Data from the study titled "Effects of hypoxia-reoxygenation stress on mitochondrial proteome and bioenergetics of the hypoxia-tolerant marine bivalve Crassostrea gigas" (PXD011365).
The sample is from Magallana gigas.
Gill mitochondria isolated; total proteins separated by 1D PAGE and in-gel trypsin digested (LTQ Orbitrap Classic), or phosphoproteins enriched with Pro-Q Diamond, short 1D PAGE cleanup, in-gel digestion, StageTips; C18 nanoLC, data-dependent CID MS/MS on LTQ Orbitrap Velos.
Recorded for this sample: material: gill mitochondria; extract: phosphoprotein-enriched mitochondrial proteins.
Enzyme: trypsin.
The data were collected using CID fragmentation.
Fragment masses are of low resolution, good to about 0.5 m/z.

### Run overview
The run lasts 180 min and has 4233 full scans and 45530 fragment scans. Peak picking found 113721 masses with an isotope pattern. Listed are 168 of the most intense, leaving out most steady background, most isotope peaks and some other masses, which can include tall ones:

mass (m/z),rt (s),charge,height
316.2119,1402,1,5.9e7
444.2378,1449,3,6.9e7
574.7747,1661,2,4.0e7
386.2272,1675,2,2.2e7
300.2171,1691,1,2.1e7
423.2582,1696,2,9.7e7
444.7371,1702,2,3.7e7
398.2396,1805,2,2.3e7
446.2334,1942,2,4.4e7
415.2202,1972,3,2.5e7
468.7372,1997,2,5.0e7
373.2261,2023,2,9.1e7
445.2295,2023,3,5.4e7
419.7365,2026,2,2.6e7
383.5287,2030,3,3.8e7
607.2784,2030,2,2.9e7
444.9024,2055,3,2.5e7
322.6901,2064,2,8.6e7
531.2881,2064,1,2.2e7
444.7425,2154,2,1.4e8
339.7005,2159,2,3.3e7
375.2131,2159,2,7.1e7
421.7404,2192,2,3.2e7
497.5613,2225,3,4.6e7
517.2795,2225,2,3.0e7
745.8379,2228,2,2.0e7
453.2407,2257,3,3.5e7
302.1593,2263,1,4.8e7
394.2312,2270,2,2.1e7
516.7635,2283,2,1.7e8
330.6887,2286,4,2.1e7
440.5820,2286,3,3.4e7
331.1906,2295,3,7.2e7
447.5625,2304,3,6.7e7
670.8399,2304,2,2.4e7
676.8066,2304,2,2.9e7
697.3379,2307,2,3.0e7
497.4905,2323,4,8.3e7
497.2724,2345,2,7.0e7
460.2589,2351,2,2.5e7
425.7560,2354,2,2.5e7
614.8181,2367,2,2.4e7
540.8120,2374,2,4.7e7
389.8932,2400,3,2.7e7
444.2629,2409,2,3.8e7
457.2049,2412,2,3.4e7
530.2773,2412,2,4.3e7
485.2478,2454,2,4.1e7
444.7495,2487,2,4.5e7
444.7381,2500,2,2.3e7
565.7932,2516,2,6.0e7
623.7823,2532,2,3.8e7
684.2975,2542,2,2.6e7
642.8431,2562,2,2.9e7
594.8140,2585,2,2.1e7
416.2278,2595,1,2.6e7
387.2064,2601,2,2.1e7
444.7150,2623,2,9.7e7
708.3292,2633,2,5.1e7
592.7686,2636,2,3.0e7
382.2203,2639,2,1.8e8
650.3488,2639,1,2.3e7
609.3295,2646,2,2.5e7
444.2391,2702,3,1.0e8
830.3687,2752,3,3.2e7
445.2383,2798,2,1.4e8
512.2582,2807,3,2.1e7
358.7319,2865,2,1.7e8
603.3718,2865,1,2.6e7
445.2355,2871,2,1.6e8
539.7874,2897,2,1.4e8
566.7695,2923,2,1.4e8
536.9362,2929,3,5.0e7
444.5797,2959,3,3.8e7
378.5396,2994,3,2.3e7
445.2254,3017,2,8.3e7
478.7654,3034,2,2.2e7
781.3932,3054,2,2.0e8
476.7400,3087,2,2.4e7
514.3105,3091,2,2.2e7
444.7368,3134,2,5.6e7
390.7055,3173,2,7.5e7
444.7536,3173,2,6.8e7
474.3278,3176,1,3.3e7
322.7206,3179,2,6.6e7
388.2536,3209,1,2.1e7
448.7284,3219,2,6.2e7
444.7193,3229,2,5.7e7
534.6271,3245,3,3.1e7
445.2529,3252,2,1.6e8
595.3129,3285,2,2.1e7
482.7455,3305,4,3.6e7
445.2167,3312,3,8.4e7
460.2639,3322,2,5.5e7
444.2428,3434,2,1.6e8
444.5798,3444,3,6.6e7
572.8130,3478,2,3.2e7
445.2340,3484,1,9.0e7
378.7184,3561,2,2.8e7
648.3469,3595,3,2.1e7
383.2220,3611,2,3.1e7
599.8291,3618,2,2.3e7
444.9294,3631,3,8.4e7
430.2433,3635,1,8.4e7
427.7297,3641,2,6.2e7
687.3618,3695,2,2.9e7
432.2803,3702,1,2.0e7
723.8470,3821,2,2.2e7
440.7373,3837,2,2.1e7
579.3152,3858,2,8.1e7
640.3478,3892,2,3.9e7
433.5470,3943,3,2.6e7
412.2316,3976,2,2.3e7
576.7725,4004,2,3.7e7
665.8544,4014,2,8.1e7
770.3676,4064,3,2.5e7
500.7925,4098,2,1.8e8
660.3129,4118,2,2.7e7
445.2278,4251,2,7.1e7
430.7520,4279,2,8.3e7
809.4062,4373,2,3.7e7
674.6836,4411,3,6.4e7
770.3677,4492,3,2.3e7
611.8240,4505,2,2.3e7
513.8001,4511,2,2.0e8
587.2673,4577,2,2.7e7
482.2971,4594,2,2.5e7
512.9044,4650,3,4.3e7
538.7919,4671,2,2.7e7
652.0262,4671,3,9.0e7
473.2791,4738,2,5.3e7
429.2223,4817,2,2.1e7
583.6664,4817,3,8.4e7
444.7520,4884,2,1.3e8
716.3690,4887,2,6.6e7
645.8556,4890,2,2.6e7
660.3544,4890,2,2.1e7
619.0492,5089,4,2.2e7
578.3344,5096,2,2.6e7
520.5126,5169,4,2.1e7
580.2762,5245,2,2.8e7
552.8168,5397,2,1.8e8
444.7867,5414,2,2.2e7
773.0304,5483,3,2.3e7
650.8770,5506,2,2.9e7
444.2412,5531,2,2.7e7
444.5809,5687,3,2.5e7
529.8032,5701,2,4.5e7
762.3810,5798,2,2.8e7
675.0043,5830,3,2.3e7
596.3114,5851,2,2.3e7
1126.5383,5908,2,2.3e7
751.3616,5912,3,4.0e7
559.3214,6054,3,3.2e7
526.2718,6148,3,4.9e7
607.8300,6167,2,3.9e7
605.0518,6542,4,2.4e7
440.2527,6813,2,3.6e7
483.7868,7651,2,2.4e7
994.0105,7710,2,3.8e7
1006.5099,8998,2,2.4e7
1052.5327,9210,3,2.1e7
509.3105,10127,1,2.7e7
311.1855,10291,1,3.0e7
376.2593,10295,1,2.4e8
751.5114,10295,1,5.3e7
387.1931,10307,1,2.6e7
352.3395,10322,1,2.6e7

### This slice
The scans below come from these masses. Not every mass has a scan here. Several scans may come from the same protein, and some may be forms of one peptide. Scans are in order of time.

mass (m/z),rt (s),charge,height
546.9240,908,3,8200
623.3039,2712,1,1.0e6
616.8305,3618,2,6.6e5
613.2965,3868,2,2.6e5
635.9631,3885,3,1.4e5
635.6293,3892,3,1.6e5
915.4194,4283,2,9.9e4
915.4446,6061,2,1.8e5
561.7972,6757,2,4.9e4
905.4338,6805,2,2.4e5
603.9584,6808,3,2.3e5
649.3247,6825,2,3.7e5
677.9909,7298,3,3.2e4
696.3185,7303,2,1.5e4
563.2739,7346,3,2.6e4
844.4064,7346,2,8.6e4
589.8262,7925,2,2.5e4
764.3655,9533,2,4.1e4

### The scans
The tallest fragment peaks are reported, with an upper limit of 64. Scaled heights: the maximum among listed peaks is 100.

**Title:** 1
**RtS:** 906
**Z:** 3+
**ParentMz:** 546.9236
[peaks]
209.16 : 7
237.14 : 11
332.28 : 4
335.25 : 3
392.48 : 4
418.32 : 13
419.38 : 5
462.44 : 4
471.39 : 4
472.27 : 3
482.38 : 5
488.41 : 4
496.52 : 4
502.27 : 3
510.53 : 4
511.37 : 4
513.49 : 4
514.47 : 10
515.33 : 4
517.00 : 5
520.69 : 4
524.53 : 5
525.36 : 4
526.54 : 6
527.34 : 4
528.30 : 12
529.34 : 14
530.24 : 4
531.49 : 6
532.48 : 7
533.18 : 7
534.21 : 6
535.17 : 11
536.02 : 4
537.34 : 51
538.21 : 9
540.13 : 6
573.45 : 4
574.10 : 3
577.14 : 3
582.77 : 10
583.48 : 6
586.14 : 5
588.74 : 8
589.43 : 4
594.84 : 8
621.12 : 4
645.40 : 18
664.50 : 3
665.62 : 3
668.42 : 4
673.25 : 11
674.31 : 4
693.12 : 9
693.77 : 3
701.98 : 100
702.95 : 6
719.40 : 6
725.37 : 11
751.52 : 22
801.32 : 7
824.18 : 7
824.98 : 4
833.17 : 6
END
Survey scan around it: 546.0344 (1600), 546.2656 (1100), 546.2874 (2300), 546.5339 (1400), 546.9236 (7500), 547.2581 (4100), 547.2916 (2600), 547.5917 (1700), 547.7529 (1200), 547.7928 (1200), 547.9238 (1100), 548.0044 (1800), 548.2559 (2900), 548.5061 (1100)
Call: HVITC(cam)GGIQSNHC(cam)R, probability 0.99
Source protein: Putative 1-aminocyclopropane-1-carboxylate deaminase (CGI_10005478, K1PAB4, Magallana gigas)
Fragment matches:
209.16	a2
237.14	b2
594.84	y10^2
645.40	y11^2
668.42	b6
673.25	y5
674.31	y5 iso1
701.98	y12^2
725.37	b7
751.52	y13^2
801.32	y6

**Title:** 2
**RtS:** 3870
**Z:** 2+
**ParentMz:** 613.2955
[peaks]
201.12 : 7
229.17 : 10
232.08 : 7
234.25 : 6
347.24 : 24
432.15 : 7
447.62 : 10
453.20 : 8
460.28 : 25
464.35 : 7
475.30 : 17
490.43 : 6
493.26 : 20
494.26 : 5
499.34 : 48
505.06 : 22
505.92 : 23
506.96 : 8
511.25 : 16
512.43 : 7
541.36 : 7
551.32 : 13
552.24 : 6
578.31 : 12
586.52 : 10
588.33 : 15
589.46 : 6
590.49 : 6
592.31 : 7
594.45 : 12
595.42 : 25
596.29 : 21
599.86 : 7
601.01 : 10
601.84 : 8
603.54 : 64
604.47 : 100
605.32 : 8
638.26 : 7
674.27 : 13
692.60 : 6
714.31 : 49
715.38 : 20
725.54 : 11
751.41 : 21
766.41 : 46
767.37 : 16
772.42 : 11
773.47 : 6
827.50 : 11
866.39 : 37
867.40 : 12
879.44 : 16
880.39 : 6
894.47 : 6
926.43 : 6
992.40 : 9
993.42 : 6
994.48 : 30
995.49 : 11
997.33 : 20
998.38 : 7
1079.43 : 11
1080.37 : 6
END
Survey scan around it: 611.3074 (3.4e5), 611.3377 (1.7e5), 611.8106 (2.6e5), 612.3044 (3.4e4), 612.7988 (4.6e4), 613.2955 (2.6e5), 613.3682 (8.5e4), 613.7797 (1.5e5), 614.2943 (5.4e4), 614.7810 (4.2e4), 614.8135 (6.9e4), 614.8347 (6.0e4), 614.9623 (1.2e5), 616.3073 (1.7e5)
Call: C(cam)ADLYQQLSK, probability 0.99
Source protein: Protein MIX23 (A0A8W8J305, Magallana gigas)
Fragment matches:
232.08	b2
234.25	y2
347.24	y3 or b3
432.15	a4
460.28	b4
475.30	y4
603.54	y5
604.47	prec-H2O^2
751.41	b6
766.41	y6
767.37	y6 iso1
879.44	b7 or y7
992.40	b8
993.42	b8 iso1
994.48	y8
995.49	y8 iso1
1079.43	b9
1080.37	b9 iso1

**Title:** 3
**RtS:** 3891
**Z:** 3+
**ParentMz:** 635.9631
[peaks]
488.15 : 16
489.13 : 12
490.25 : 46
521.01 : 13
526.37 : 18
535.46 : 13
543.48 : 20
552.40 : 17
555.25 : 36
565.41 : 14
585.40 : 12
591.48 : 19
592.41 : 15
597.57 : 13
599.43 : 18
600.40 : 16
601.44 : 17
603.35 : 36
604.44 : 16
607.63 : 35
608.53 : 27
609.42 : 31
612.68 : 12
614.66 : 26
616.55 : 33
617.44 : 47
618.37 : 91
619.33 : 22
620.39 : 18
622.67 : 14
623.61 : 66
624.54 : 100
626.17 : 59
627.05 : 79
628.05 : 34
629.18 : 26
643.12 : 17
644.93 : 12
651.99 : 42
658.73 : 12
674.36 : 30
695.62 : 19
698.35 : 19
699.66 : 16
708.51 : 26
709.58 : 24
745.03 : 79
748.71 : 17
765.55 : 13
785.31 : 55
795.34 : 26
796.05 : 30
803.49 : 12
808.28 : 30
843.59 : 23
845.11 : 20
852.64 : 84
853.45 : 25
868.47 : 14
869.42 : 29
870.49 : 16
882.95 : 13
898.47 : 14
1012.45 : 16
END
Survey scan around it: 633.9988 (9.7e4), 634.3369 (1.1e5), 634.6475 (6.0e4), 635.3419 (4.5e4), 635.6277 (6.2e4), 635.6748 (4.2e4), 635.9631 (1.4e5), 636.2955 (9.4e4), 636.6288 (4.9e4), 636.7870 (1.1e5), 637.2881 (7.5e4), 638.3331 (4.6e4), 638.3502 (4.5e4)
Call: SNNTAESHVYQAIDEAR picked at isotope +1, probability 0.99
Source protein: Protein kinase C and casein kinase substrate in neurons protein 2 (A0A8W8NFN1, Magallana gigas)
Fragment matches:
488.15	b5
490.25	y4
552.40	b10^2
601.44	y10^2
603.35	y5
604.44	y5 iso1
616.55	b11^2
617.44	b6
644.93	y11^2
651.99	b12^2
674.36	y6
708.51	b13^2
745.03	y13^2
795.34	y14^2
852.64	y15^2

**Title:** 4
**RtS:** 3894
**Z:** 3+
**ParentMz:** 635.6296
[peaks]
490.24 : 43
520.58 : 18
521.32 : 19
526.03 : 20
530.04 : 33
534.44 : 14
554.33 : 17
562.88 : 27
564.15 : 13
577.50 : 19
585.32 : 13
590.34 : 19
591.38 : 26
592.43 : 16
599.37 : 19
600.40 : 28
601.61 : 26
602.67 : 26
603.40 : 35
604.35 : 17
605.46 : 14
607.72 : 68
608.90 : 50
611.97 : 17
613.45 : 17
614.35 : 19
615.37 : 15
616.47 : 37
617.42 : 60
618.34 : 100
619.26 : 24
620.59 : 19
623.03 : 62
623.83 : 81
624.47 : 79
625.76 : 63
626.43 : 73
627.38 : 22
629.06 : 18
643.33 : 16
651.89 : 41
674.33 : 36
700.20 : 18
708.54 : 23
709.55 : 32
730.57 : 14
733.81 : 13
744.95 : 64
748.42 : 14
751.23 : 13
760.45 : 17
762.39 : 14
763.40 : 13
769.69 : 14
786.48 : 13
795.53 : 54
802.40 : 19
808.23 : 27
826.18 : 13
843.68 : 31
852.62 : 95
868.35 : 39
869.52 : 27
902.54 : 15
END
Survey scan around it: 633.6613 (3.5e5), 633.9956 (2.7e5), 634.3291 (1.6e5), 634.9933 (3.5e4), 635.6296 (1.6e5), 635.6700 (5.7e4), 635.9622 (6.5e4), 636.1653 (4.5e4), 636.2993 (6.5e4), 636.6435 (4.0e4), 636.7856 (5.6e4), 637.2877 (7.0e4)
Call: SNNTAESHVYQAIDEAR, probability 0.99
Source protein: Protein kinase C and casein kinase substrate in neurons protein 2 (A0A8W8NFN1, Magallana gigas)
Fragment matches:
490.24	y4
603.40	y5
604.35	y5 iso1
616.47	b11^2
617.42	b6
651.89	b12^2
674.33	y6
708.54	b13^2
709.55	y12^2
744.95	y13^2
795.53	y14^2
802.40	y7
852.62	y15^2

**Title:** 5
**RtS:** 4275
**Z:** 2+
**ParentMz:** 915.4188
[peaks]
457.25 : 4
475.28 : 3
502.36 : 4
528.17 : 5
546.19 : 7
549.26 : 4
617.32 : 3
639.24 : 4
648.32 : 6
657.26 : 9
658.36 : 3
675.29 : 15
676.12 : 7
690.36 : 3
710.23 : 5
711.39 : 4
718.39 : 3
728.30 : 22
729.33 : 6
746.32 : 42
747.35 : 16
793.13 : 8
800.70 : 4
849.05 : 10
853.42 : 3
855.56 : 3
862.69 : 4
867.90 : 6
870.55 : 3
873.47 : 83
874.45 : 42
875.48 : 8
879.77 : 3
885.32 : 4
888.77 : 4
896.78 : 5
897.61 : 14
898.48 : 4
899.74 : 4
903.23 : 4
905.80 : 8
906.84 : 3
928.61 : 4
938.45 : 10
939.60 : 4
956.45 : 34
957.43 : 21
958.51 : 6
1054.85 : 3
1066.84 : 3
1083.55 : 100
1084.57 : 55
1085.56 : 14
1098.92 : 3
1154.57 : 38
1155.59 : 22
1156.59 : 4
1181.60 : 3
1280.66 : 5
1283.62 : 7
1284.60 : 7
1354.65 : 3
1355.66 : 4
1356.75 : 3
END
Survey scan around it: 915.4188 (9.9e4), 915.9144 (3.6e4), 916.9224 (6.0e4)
Call: DETEAEAPIPQVESGEK picked at isotope +1, probability 0.75; DETEAEAPIPQ(deam)VESGEK, probability 0.15
The extra dalton could be deamidation or an isotope peak.
Source protein: NADH dehydrogenase [ubiquinone] iron-sulfur protein 3, mitochondrial (CGI_10010919, K1Q3W3, Magallana gigas)
Fragment matches for the leading candidate:
457.25	b4-H2O
475.28	b4
528.17	b5-H2O
546.19	b5
549.26	y5
648.32	y6
657.26	b6-H2O
658.36	b6-H2O iso1
675.29	b6
676.12	b6 iso1
718.39	a7
728.30	b7-H2O
729.33	b7-H2O iso1
746.32	b7
747.35	b7 iso1
873.47	y8
874.45	y8 iso1
905.80	prec-H2O^2
938.45	b9-H2O
939.60	b9-H2O iso1
956.45	b9
957.43	b9 iso1
1083.55	y10
1084.57	y10 iso1
1154.57	y11
1155.59	y11 iso1
1181.60	b11
1280.66	b12
1283.62	y12
1284.60	y12 iso1
1354.65	y13

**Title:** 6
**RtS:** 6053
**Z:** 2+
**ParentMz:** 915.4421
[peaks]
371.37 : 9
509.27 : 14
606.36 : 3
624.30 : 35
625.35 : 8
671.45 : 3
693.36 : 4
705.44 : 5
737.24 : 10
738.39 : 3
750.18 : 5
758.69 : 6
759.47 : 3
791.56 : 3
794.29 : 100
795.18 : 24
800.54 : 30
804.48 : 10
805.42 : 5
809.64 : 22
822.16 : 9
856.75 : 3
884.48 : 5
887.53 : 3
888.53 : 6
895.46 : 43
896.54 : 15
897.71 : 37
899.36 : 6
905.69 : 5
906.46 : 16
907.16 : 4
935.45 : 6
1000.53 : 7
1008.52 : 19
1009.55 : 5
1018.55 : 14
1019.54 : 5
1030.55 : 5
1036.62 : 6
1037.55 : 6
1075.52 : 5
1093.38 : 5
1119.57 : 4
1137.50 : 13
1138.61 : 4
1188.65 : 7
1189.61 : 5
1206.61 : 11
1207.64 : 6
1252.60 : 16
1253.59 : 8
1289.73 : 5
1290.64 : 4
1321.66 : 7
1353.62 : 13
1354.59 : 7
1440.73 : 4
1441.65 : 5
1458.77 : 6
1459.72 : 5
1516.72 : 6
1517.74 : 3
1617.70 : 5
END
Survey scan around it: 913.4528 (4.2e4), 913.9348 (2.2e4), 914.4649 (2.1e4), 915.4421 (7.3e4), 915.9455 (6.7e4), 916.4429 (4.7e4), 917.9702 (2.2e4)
Call: VLTYTDELTGLDSTC(pam)K, probability 0.70
Source protein: NADH dehydrogenase [ubiquinone] iron-sulfur protein 3, mitochondrial (CGI_10010919, K1Q3W3, Magallana gigas), if the peptide is right
Fragment matches:
509.27	y4
624.30	y5
625.35	y5 iso1
693.36	b6
737.24	y6
738.39	y6 iso1
794.29	y7
795.18	y7 iso1
800.54	y14-H2O^2
804.48	b7-H2O
805.42	b7-H2O iso1
809.64	y14^2
895.46	y8
896.54	y8 iso1
906.46	prec-H2O^2
935.45	b8
1008.52	y9
1009.55	y9 iso1
1018.55	b9-H2O
1036.62	b9
1075.52	b10-H2O
1119.57	y10-H2O
1137.50	y10
1138.61	y10 iso1
1188.65	b11-H2O
1206.61	b11
1207.64	b11 iso1
1252.60	y11
1253.59	y11 iso1
1321.66	b12
1353.62	y12
1354.59	y12 iso1
1516.72	y13
1517.74	y13 iso1
1617.70	y14

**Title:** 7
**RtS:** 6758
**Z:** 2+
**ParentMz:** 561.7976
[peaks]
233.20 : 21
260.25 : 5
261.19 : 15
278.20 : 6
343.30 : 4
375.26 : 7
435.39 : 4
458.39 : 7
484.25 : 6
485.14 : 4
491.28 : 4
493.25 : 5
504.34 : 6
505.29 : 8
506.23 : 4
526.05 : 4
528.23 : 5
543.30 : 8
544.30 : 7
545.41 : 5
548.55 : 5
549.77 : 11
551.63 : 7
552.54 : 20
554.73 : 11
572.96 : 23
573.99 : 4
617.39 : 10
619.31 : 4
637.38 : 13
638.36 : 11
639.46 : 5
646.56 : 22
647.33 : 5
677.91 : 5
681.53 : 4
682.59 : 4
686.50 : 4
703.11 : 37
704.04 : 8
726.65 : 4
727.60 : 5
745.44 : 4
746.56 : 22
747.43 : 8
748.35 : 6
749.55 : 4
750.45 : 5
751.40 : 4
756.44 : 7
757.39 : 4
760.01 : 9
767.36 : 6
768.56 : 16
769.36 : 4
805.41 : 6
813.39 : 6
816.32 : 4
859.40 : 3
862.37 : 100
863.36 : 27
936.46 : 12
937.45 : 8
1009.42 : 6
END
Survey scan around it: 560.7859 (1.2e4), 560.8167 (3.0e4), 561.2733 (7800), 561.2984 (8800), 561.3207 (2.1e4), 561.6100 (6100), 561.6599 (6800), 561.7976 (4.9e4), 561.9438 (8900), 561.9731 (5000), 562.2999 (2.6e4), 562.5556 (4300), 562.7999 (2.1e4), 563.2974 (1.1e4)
Call: LFGGMLEDIK, probability 0.99
Source protein: Anion exchange protein (A0A8W8KXZ1, Magallana gigas)
Fragment matches:
233.20	a2
260.25	y2
261.19	b2
504.34	y4
505.29	y9^2
617.39	y5
619.31	b6
805.41	y7
862.37	y8

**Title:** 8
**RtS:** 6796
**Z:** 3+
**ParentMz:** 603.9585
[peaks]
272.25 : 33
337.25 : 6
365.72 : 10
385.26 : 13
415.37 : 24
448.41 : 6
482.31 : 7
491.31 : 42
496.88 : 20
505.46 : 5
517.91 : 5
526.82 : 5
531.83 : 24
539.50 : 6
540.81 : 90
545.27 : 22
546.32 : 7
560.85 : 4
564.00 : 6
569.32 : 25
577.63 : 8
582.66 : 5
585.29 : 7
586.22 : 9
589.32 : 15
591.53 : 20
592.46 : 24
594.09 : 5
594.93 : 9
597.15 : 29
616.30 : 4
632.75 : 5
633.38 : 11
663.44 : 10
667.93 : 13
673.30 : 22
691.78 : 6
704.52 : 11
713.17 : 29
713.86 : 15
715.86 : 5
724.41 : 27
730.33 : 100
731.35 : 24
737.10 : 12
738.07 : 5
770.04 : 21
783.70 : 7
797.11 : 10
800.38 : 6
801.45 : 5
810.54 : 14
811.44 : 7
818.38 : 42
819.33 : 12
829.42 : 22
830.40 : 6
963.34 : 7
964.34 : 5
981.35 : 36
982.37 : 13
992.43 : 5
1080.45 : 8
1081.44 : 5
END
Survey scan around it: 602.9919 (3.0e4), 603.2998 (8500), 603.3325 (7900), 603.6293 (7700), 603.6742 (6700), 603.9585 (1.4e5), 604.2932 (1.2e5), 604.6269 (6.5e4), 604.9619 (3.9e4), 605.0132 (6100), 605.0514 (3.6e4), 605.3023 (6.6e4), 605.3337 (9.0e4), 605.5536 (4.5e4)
Call: QLEDFGQYVGQC(cam)LPR, probability 0.99
Source protein: NADH dehydrogenase [ubiquinone] iron-sulfur protein 3, mitochondrial (CGI_10010919, K1Q3W3, Magallana gigas)
Fragment matches:
272.25	y2
337.25	y5^2
365.72	y6^2
385.26	y3
415.37	y7^2
482.31	b8-H2O^2
491.31	b8^2
496.88	y8^2
531.83	b9-H2O^2
540.81	b9^2
545.27	y4
546.32	y4 iso1
569.32	b10^2
589.32	y10^2
616.30	b5-NH3
633.38	b11^2 or b5
673.30	y5
704.52	b12-H2O^2
713.17	b12^2
730.33	y6
731.35	y6 iso1
770.04	b13^2
800.38	b7-H2O
818.38	b7 or b14^2
829.42	y7
830.40	y7 iso1
981.35	b8
982.37	b8 iso1
992.43	y8
1080.45	b9
1081.44	b9 iso1

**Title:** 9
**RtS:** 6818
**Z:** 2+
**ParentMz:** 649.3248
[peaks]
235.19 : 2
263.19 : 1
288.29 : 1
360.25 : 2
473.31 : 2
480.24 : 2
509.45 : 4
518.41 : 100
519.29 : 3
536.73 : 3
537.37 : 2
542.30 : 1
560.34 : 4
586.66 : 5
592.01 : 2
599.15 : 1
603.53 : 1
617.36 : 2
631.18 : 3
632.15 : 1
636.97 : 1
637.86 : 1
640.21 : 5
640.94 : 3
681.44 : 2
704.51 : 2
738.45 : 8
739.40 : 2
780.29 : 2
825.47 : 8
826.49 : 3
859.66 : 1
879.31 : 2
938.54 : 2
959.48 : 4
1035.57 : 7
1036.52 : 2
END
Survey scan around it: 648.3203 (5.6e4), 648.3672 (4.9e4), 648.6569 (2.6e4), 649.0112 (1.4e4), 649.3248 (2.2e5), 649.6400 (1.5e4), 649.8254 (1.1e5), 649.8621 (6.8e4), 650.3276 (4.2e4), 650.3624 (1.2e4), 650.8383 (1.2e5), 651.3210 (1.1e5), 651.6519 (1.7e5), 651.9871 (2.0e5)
Call: DFPLSGYTE(me)VR, probability 0.65; DFPLSGYTEVR(me), probability 0.25
The doubt is over which residue is modified.
Source protein: NADH dehydrogenase [ubiquinone] iron-sulfur protein 3, mitochondrial (CGI_10010919, K1Q3W3, Magallana gigas)
Fragment matches for the leading candidate:
235.19	a2
263.19	b2
360.25	b3
473.31	b4
509.45	y9-H2O^2
518.41	y4
519.29	y4 iso1
542.30	b5-H2O
560.34	b5
592.01	y10^2
617.36	b6
681.44	y5
738.45	y6
739.40	y6 iso1
825.47	y7
826.49	y7 iso1
938.54	y8
1035.57	y9
1036.52	y9 iso1

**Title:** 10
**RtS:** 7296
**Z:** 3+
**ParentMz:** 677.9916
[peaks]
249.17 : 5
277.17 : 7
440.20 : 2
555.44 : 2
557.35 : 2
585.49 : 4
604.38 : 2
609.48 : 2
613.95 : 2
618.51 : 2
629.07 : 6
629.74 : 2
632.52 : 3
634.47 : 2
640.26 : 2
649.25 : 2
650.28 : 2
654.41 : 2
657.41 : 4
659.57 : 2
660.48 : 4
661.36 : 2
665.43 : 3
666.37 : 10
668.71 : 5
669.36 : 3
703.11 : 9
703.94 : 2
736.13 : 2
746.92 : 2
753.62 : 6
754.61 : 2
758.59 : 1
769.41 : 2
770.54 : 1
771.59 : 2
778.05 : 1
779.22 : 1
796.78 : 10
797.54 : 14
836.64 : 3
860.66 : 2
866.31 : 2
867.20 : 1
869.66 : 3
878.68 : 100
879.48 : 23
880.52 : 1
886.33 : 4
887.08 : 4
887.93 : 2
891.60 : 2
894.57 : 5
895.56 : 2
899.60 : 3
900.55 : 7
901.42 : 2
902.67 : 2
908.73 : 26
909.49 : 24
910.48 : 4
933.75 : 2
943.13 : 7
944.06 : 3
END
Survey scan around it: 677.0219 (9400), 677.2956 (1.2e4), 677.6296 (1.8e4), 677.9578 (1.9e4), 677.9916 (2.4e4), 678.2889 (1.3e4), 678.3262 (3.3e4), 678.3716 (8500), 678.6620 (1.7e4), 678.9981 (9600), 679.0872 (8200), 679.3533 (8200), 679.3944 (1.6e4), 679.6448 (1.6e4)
Call: FEYSTPWESFPNFRPK, probability 0.99
Source protein: NADH dehydrogenase [ubiquinone] iron-sulfur protein 3, mitochondrial (CGI_10010919, K1Q3W3, Magallana gigas)
Fragment matches:
249.17	a2
277.17	b2
654.41	y10^2
703.11	y11^2
753.62	y12^2
796.78	y13^2
878.68	y14^2
943.13	y15^2

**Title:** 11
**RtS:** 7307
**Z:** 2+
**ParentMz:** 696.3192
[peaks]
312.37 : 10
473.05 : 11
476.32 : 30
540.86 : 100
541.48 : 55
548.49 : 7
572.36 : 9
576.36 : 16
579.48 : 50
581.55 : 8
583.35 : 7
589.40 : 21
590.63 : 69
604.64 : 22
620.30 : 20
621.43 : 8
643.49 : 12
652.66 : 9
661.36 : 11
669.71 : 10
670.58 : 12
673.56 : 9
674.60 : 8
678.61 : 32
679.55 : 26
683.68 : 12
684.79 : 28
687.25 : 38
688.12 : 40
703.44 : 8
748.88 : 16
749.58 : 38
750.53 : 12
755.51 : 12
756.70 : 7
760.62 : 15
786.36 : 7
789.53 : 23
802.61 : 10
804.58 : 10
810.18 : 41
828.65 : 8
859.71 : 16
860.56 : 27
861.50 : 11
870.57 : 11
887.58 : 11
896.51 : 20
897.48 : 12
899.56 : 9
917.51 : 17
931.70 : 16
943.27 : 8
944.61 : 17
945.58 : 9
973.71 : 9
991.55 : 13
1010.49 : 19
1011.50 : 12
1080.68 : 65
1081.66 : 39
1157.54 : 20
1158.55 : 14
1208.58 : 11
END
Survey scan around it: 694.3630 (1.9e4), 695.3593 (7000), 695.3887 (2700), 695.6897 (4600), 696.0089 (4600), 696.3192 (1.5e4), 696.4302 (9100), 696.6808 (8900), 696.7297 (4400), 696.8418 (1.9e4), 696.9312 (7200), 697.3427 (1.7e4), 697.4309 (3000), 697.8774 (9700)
Call: SFFNFENMVEK, probability 0.99
Source protein: SEC14-like protein 1 (A0A8W8JVA7, Magallana gigas)
Fragment matches:
579.48	y9^2
620.30	y5
621.43	y5 iso1
687.25	prec-H2O^2
896.51	y7
897.48	y7 iso1
1010.49	y8
1011.50	y8 iso1
1157.54	y9
1158.55	y9 iso1

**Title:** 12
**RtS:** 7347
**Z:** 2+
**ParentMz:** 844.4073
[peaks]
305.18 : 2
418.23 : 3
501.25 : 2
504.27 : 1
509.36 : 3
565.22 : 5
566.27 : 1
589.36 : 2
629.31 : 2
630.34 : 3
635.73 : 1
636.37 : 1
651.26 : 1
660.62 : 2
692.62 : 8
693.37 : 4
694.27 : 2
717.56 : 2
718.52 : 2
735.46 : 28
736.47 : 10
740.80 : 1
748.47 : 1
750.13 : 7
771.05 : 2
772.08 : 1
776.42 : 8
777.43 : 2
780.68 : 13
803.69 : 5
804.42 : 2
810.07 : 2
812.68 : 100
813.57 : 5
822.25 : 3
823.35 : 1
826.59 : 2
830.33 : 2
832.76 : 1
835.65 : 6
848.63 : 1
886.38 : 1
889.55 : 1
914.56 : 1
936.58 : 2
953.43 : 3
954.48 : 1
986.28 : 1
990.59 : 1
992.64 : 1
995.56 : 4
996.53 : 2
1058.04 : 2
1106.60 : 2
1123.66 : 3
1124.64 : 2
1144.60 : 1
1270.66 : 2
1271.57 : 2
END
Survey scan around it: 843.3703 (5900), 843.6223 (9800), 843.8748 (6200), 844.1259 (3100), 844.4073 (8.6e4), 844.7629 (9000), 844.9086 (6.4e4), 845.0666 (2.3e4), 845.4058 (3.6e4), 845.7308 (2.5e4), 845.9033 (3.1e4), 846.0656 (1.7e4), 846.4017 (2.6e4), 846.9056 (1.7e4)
Call: (ac)-M(ox)DLM(ox)QFLPESFKK, probability 0.99
Source protein: Signal peptidase complex subunit 1 (A0A8W8K4P9, Magallana gigas)
Fragment matches:
305.18	b2
418.23	b3
509.36	y4
565.22	b4
566.27	b4 iso1
692.62	y11^2
717.56	y6-H2O
735.46	y6
736.47	y6 iso1
750.13	y12^2
822.25	b6-H2O
835.65	prec-H2O^2
953.43	b7
954.48	b7 iso1
995.56	y8
996.53	y8 iso1
1123.66	y9
1124.64	y9 iso1
1270.66	y10
1271.57	y10 iso1

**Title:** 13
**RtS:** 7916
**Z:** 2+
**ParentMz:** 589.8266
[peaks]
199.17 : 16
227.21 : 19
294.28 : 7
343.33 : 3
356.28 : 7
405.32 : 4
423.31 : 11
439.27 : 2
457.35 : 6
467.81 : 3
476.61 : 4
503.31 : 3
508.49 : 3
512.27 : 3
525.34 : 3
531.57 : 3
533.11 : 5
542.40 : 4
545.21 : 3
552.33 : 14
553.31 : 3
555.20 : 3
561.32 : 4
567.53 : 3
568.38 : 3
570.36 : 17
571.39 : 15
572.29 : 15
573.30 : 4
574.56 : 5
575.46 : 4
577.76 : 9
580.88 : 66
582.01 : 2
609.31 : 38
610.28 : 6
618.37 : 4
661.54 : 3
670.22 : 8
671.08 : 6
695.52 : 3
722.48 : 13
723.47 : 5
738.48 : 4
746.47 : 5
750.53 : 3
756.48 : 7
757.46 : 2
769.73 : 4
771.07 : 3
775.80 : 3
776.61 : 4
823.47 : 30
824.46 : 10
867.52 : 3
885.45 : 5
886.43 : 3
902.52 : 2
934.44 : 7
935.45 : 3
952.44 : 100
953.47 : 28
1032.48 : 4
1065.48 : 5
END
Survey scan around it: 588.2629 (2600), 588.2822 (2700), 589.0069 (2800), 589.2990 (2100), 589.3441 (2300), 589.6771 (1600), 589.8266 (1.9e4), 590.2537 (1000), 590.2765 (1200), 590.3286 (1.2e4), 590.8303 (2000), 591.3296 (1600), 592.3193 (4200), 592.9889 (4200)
Call: LLETLWEFK, probability 0.99
Source protein: Catenin delta-2 (A0A8W8MZF1, Magallana gigas)
Fragment matches:
199.17	a2
227.21	b2
294.28	y2
356.28	b3
405.32	y3-H2O
423.31	y3
439.27	b4-H2O
457.35	b4
542.40	a5
552.33	b5-H2O
553.31	b5-H2O iso1
570.36	b5
580.88	prec-H2O^2
609.31	y4
610.28	y4 iso1
722.48	y5
723.47	y5 iso1
738.48	b6-H2O
756.48	b6
757.46	b6 iso1
823.47	y6
824.46	y6 iso1
867.52	b7-H2O
885.45	b7
886.43	b7 iso1
934.44	y7-H2O
952.44	y7
953.47	y7 iso1

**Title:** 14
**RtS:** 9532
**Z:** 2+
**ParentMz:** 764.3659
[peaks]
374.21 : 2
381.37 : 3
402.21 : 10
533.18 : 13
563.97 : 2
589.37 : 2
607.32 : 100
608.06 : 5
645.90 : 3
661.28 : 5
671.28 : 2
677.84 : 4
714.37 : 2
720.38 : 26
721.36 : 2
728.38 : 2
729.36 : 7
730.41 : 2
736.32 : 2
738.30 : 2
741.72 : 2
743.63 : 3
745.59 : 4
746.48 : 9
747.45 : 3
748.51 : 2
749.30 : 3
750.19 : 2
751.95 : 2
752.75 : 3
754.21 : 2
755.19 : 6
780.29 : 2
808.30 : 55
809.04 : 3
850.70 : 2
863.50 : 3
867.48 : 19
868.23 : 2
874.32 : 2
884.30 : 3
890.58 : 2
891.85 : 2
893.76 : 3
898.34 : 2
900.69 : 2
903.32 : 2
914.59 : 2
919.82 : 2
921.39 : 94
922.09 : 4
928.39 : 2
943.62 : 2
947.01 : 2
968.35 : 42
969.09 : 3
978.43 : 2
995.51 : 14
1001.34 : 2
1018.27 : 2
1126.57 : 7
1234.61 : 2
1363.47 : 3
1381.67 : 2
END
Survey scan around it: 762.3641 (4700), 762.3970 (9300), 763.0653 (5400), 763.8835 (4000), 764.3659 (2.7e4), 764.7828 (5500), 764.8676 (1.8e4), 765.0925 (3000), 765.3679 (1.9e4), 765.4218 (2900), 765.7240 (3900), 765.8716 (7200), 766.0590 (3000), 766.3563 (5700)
Call: (ac)-MDLMQFLPESFK, probability 0.99
Source protein: Signal peptidase complex subunit 1 (A0A8W8K4P9, Magallana gigas)
Fragment matches:
374.21	a3
402.21	b3
533.18	b4
589.37	y5-H2O
607.32	y5
661.28	b5
677.84	y11^2
720.38	y6
721.36	y6 iso1
808.30	b6
867.48	y7
921.39	b7
978.43	y8-NH3
995.51	y8
1126.57	y9
1234.61	b10
1381.67	b11

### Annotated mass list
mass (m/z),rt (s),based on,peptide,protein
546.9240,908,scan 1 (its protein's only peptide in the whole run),HVITC(cam)GGIQSNHC(cam)R,Putative 1-aminocyclopropane-1-carboxylate deaminase (K1PAB4) (rests on one peptide)
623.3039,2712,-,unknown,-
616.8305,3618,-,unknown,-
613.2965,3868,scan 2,C(cam)ADLYQQLSK,Protein MIX23 (A0A8W8J305)
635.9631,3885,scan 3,SNNTAESHVYQAIDEAR picked at isotope +1,Protein kinase C and casein kinase substrate in neurons protein 2 (A0A8W8NFN1)
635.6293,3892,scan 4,SNNTAESHVYQAIDEAR,Protein kinase C and casein kinase substrate in neurons protein 2 (A0A8W8NFN1)
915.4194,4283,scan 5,DETEAEAPIPQVESGEK picked at isotope +1 (uncertain),"NADH dehydrogenase [ubiquinone] iron-sulfur protein 3, mitochondrial (K1Q3W3)"
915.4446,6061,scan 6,VLTYTDELTGLDSTC(pam)K (uncertain),"NADH dehydrogenase [ubiquinone] iron-sulfur protein 3, mitochondrial (K1Q3W3), if the peptide is right"
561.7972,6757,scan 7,LFGGMLEDIK,Anion exchange protein (A0A8W8KXZ1)
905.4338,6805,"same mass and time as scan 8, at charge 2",QLEDFGQYVGQC(cam)LPR,"NADH dehydrogenase [ubiquinone] iron-sulfur protein 3, mitochondrial (K1Q3W3)"
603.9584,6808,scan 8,QLEDFGQYVGQC(cam)LPR,"NADH dehydrogenase [ubiquinone] iron-sulfur protein 3, mitochondrial (K1Q3W3)"
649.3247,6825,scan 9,DFPLSGYTE(me)VR (site uncertain),"NADH dehydrogenase [ubiquinone] iron-sulfur protein 3, mitochondrial (K1Q3W3)"
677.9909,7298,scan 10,FEYSTPWESFPNFRPK,"NADH dehydrogenase [ubiquinone] iron-sulfur protein 3, mitochondrial (K1Q3W3)"
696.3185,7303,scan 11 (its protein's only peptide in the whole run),SFFNFENMVEK,SEC14-like protein 1 (A0A8W8JVA7) (rests on one peptide)
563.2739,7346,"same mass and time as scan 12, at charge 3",(ac)-M(ox)DLM(ox)QFLPESFKK,Signal peptidase complex subunit 1 (A0A8W8K4P9)
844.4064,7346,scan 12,(ac)-M(ox)DLM(ox)QFLPESFKK,Signal peptidase complex subunit 1 (A0A8W8K4P9)
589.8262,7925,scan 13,LLETLWEFK,Catenin delta-2 (A0A8W8MZF1)
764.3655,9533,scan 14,(ac)-MDLMQFLPESFK,Signal peptidase complex subunit 1 (A0A8W8K4P9)

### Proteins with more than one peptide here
- Scans 5, 8, 9 and 10: 4 peptides of NADH dehydrogenase [ubiquinone] iron-sulfur protein 3, mitochondrial (CGI_10010919, K1Q3W3, Magallana gigas). These scans cover residues 60-74, 204-214 and 236-268 of its 269 residues. Scan 6 may belong here too.
- Scans 12 and 14: 2 peptides of Signal peptidase complex subunit 1 (A0A8W8K4P9, Magallana gigas). These scans cover residues 1-13 of its 111 residues.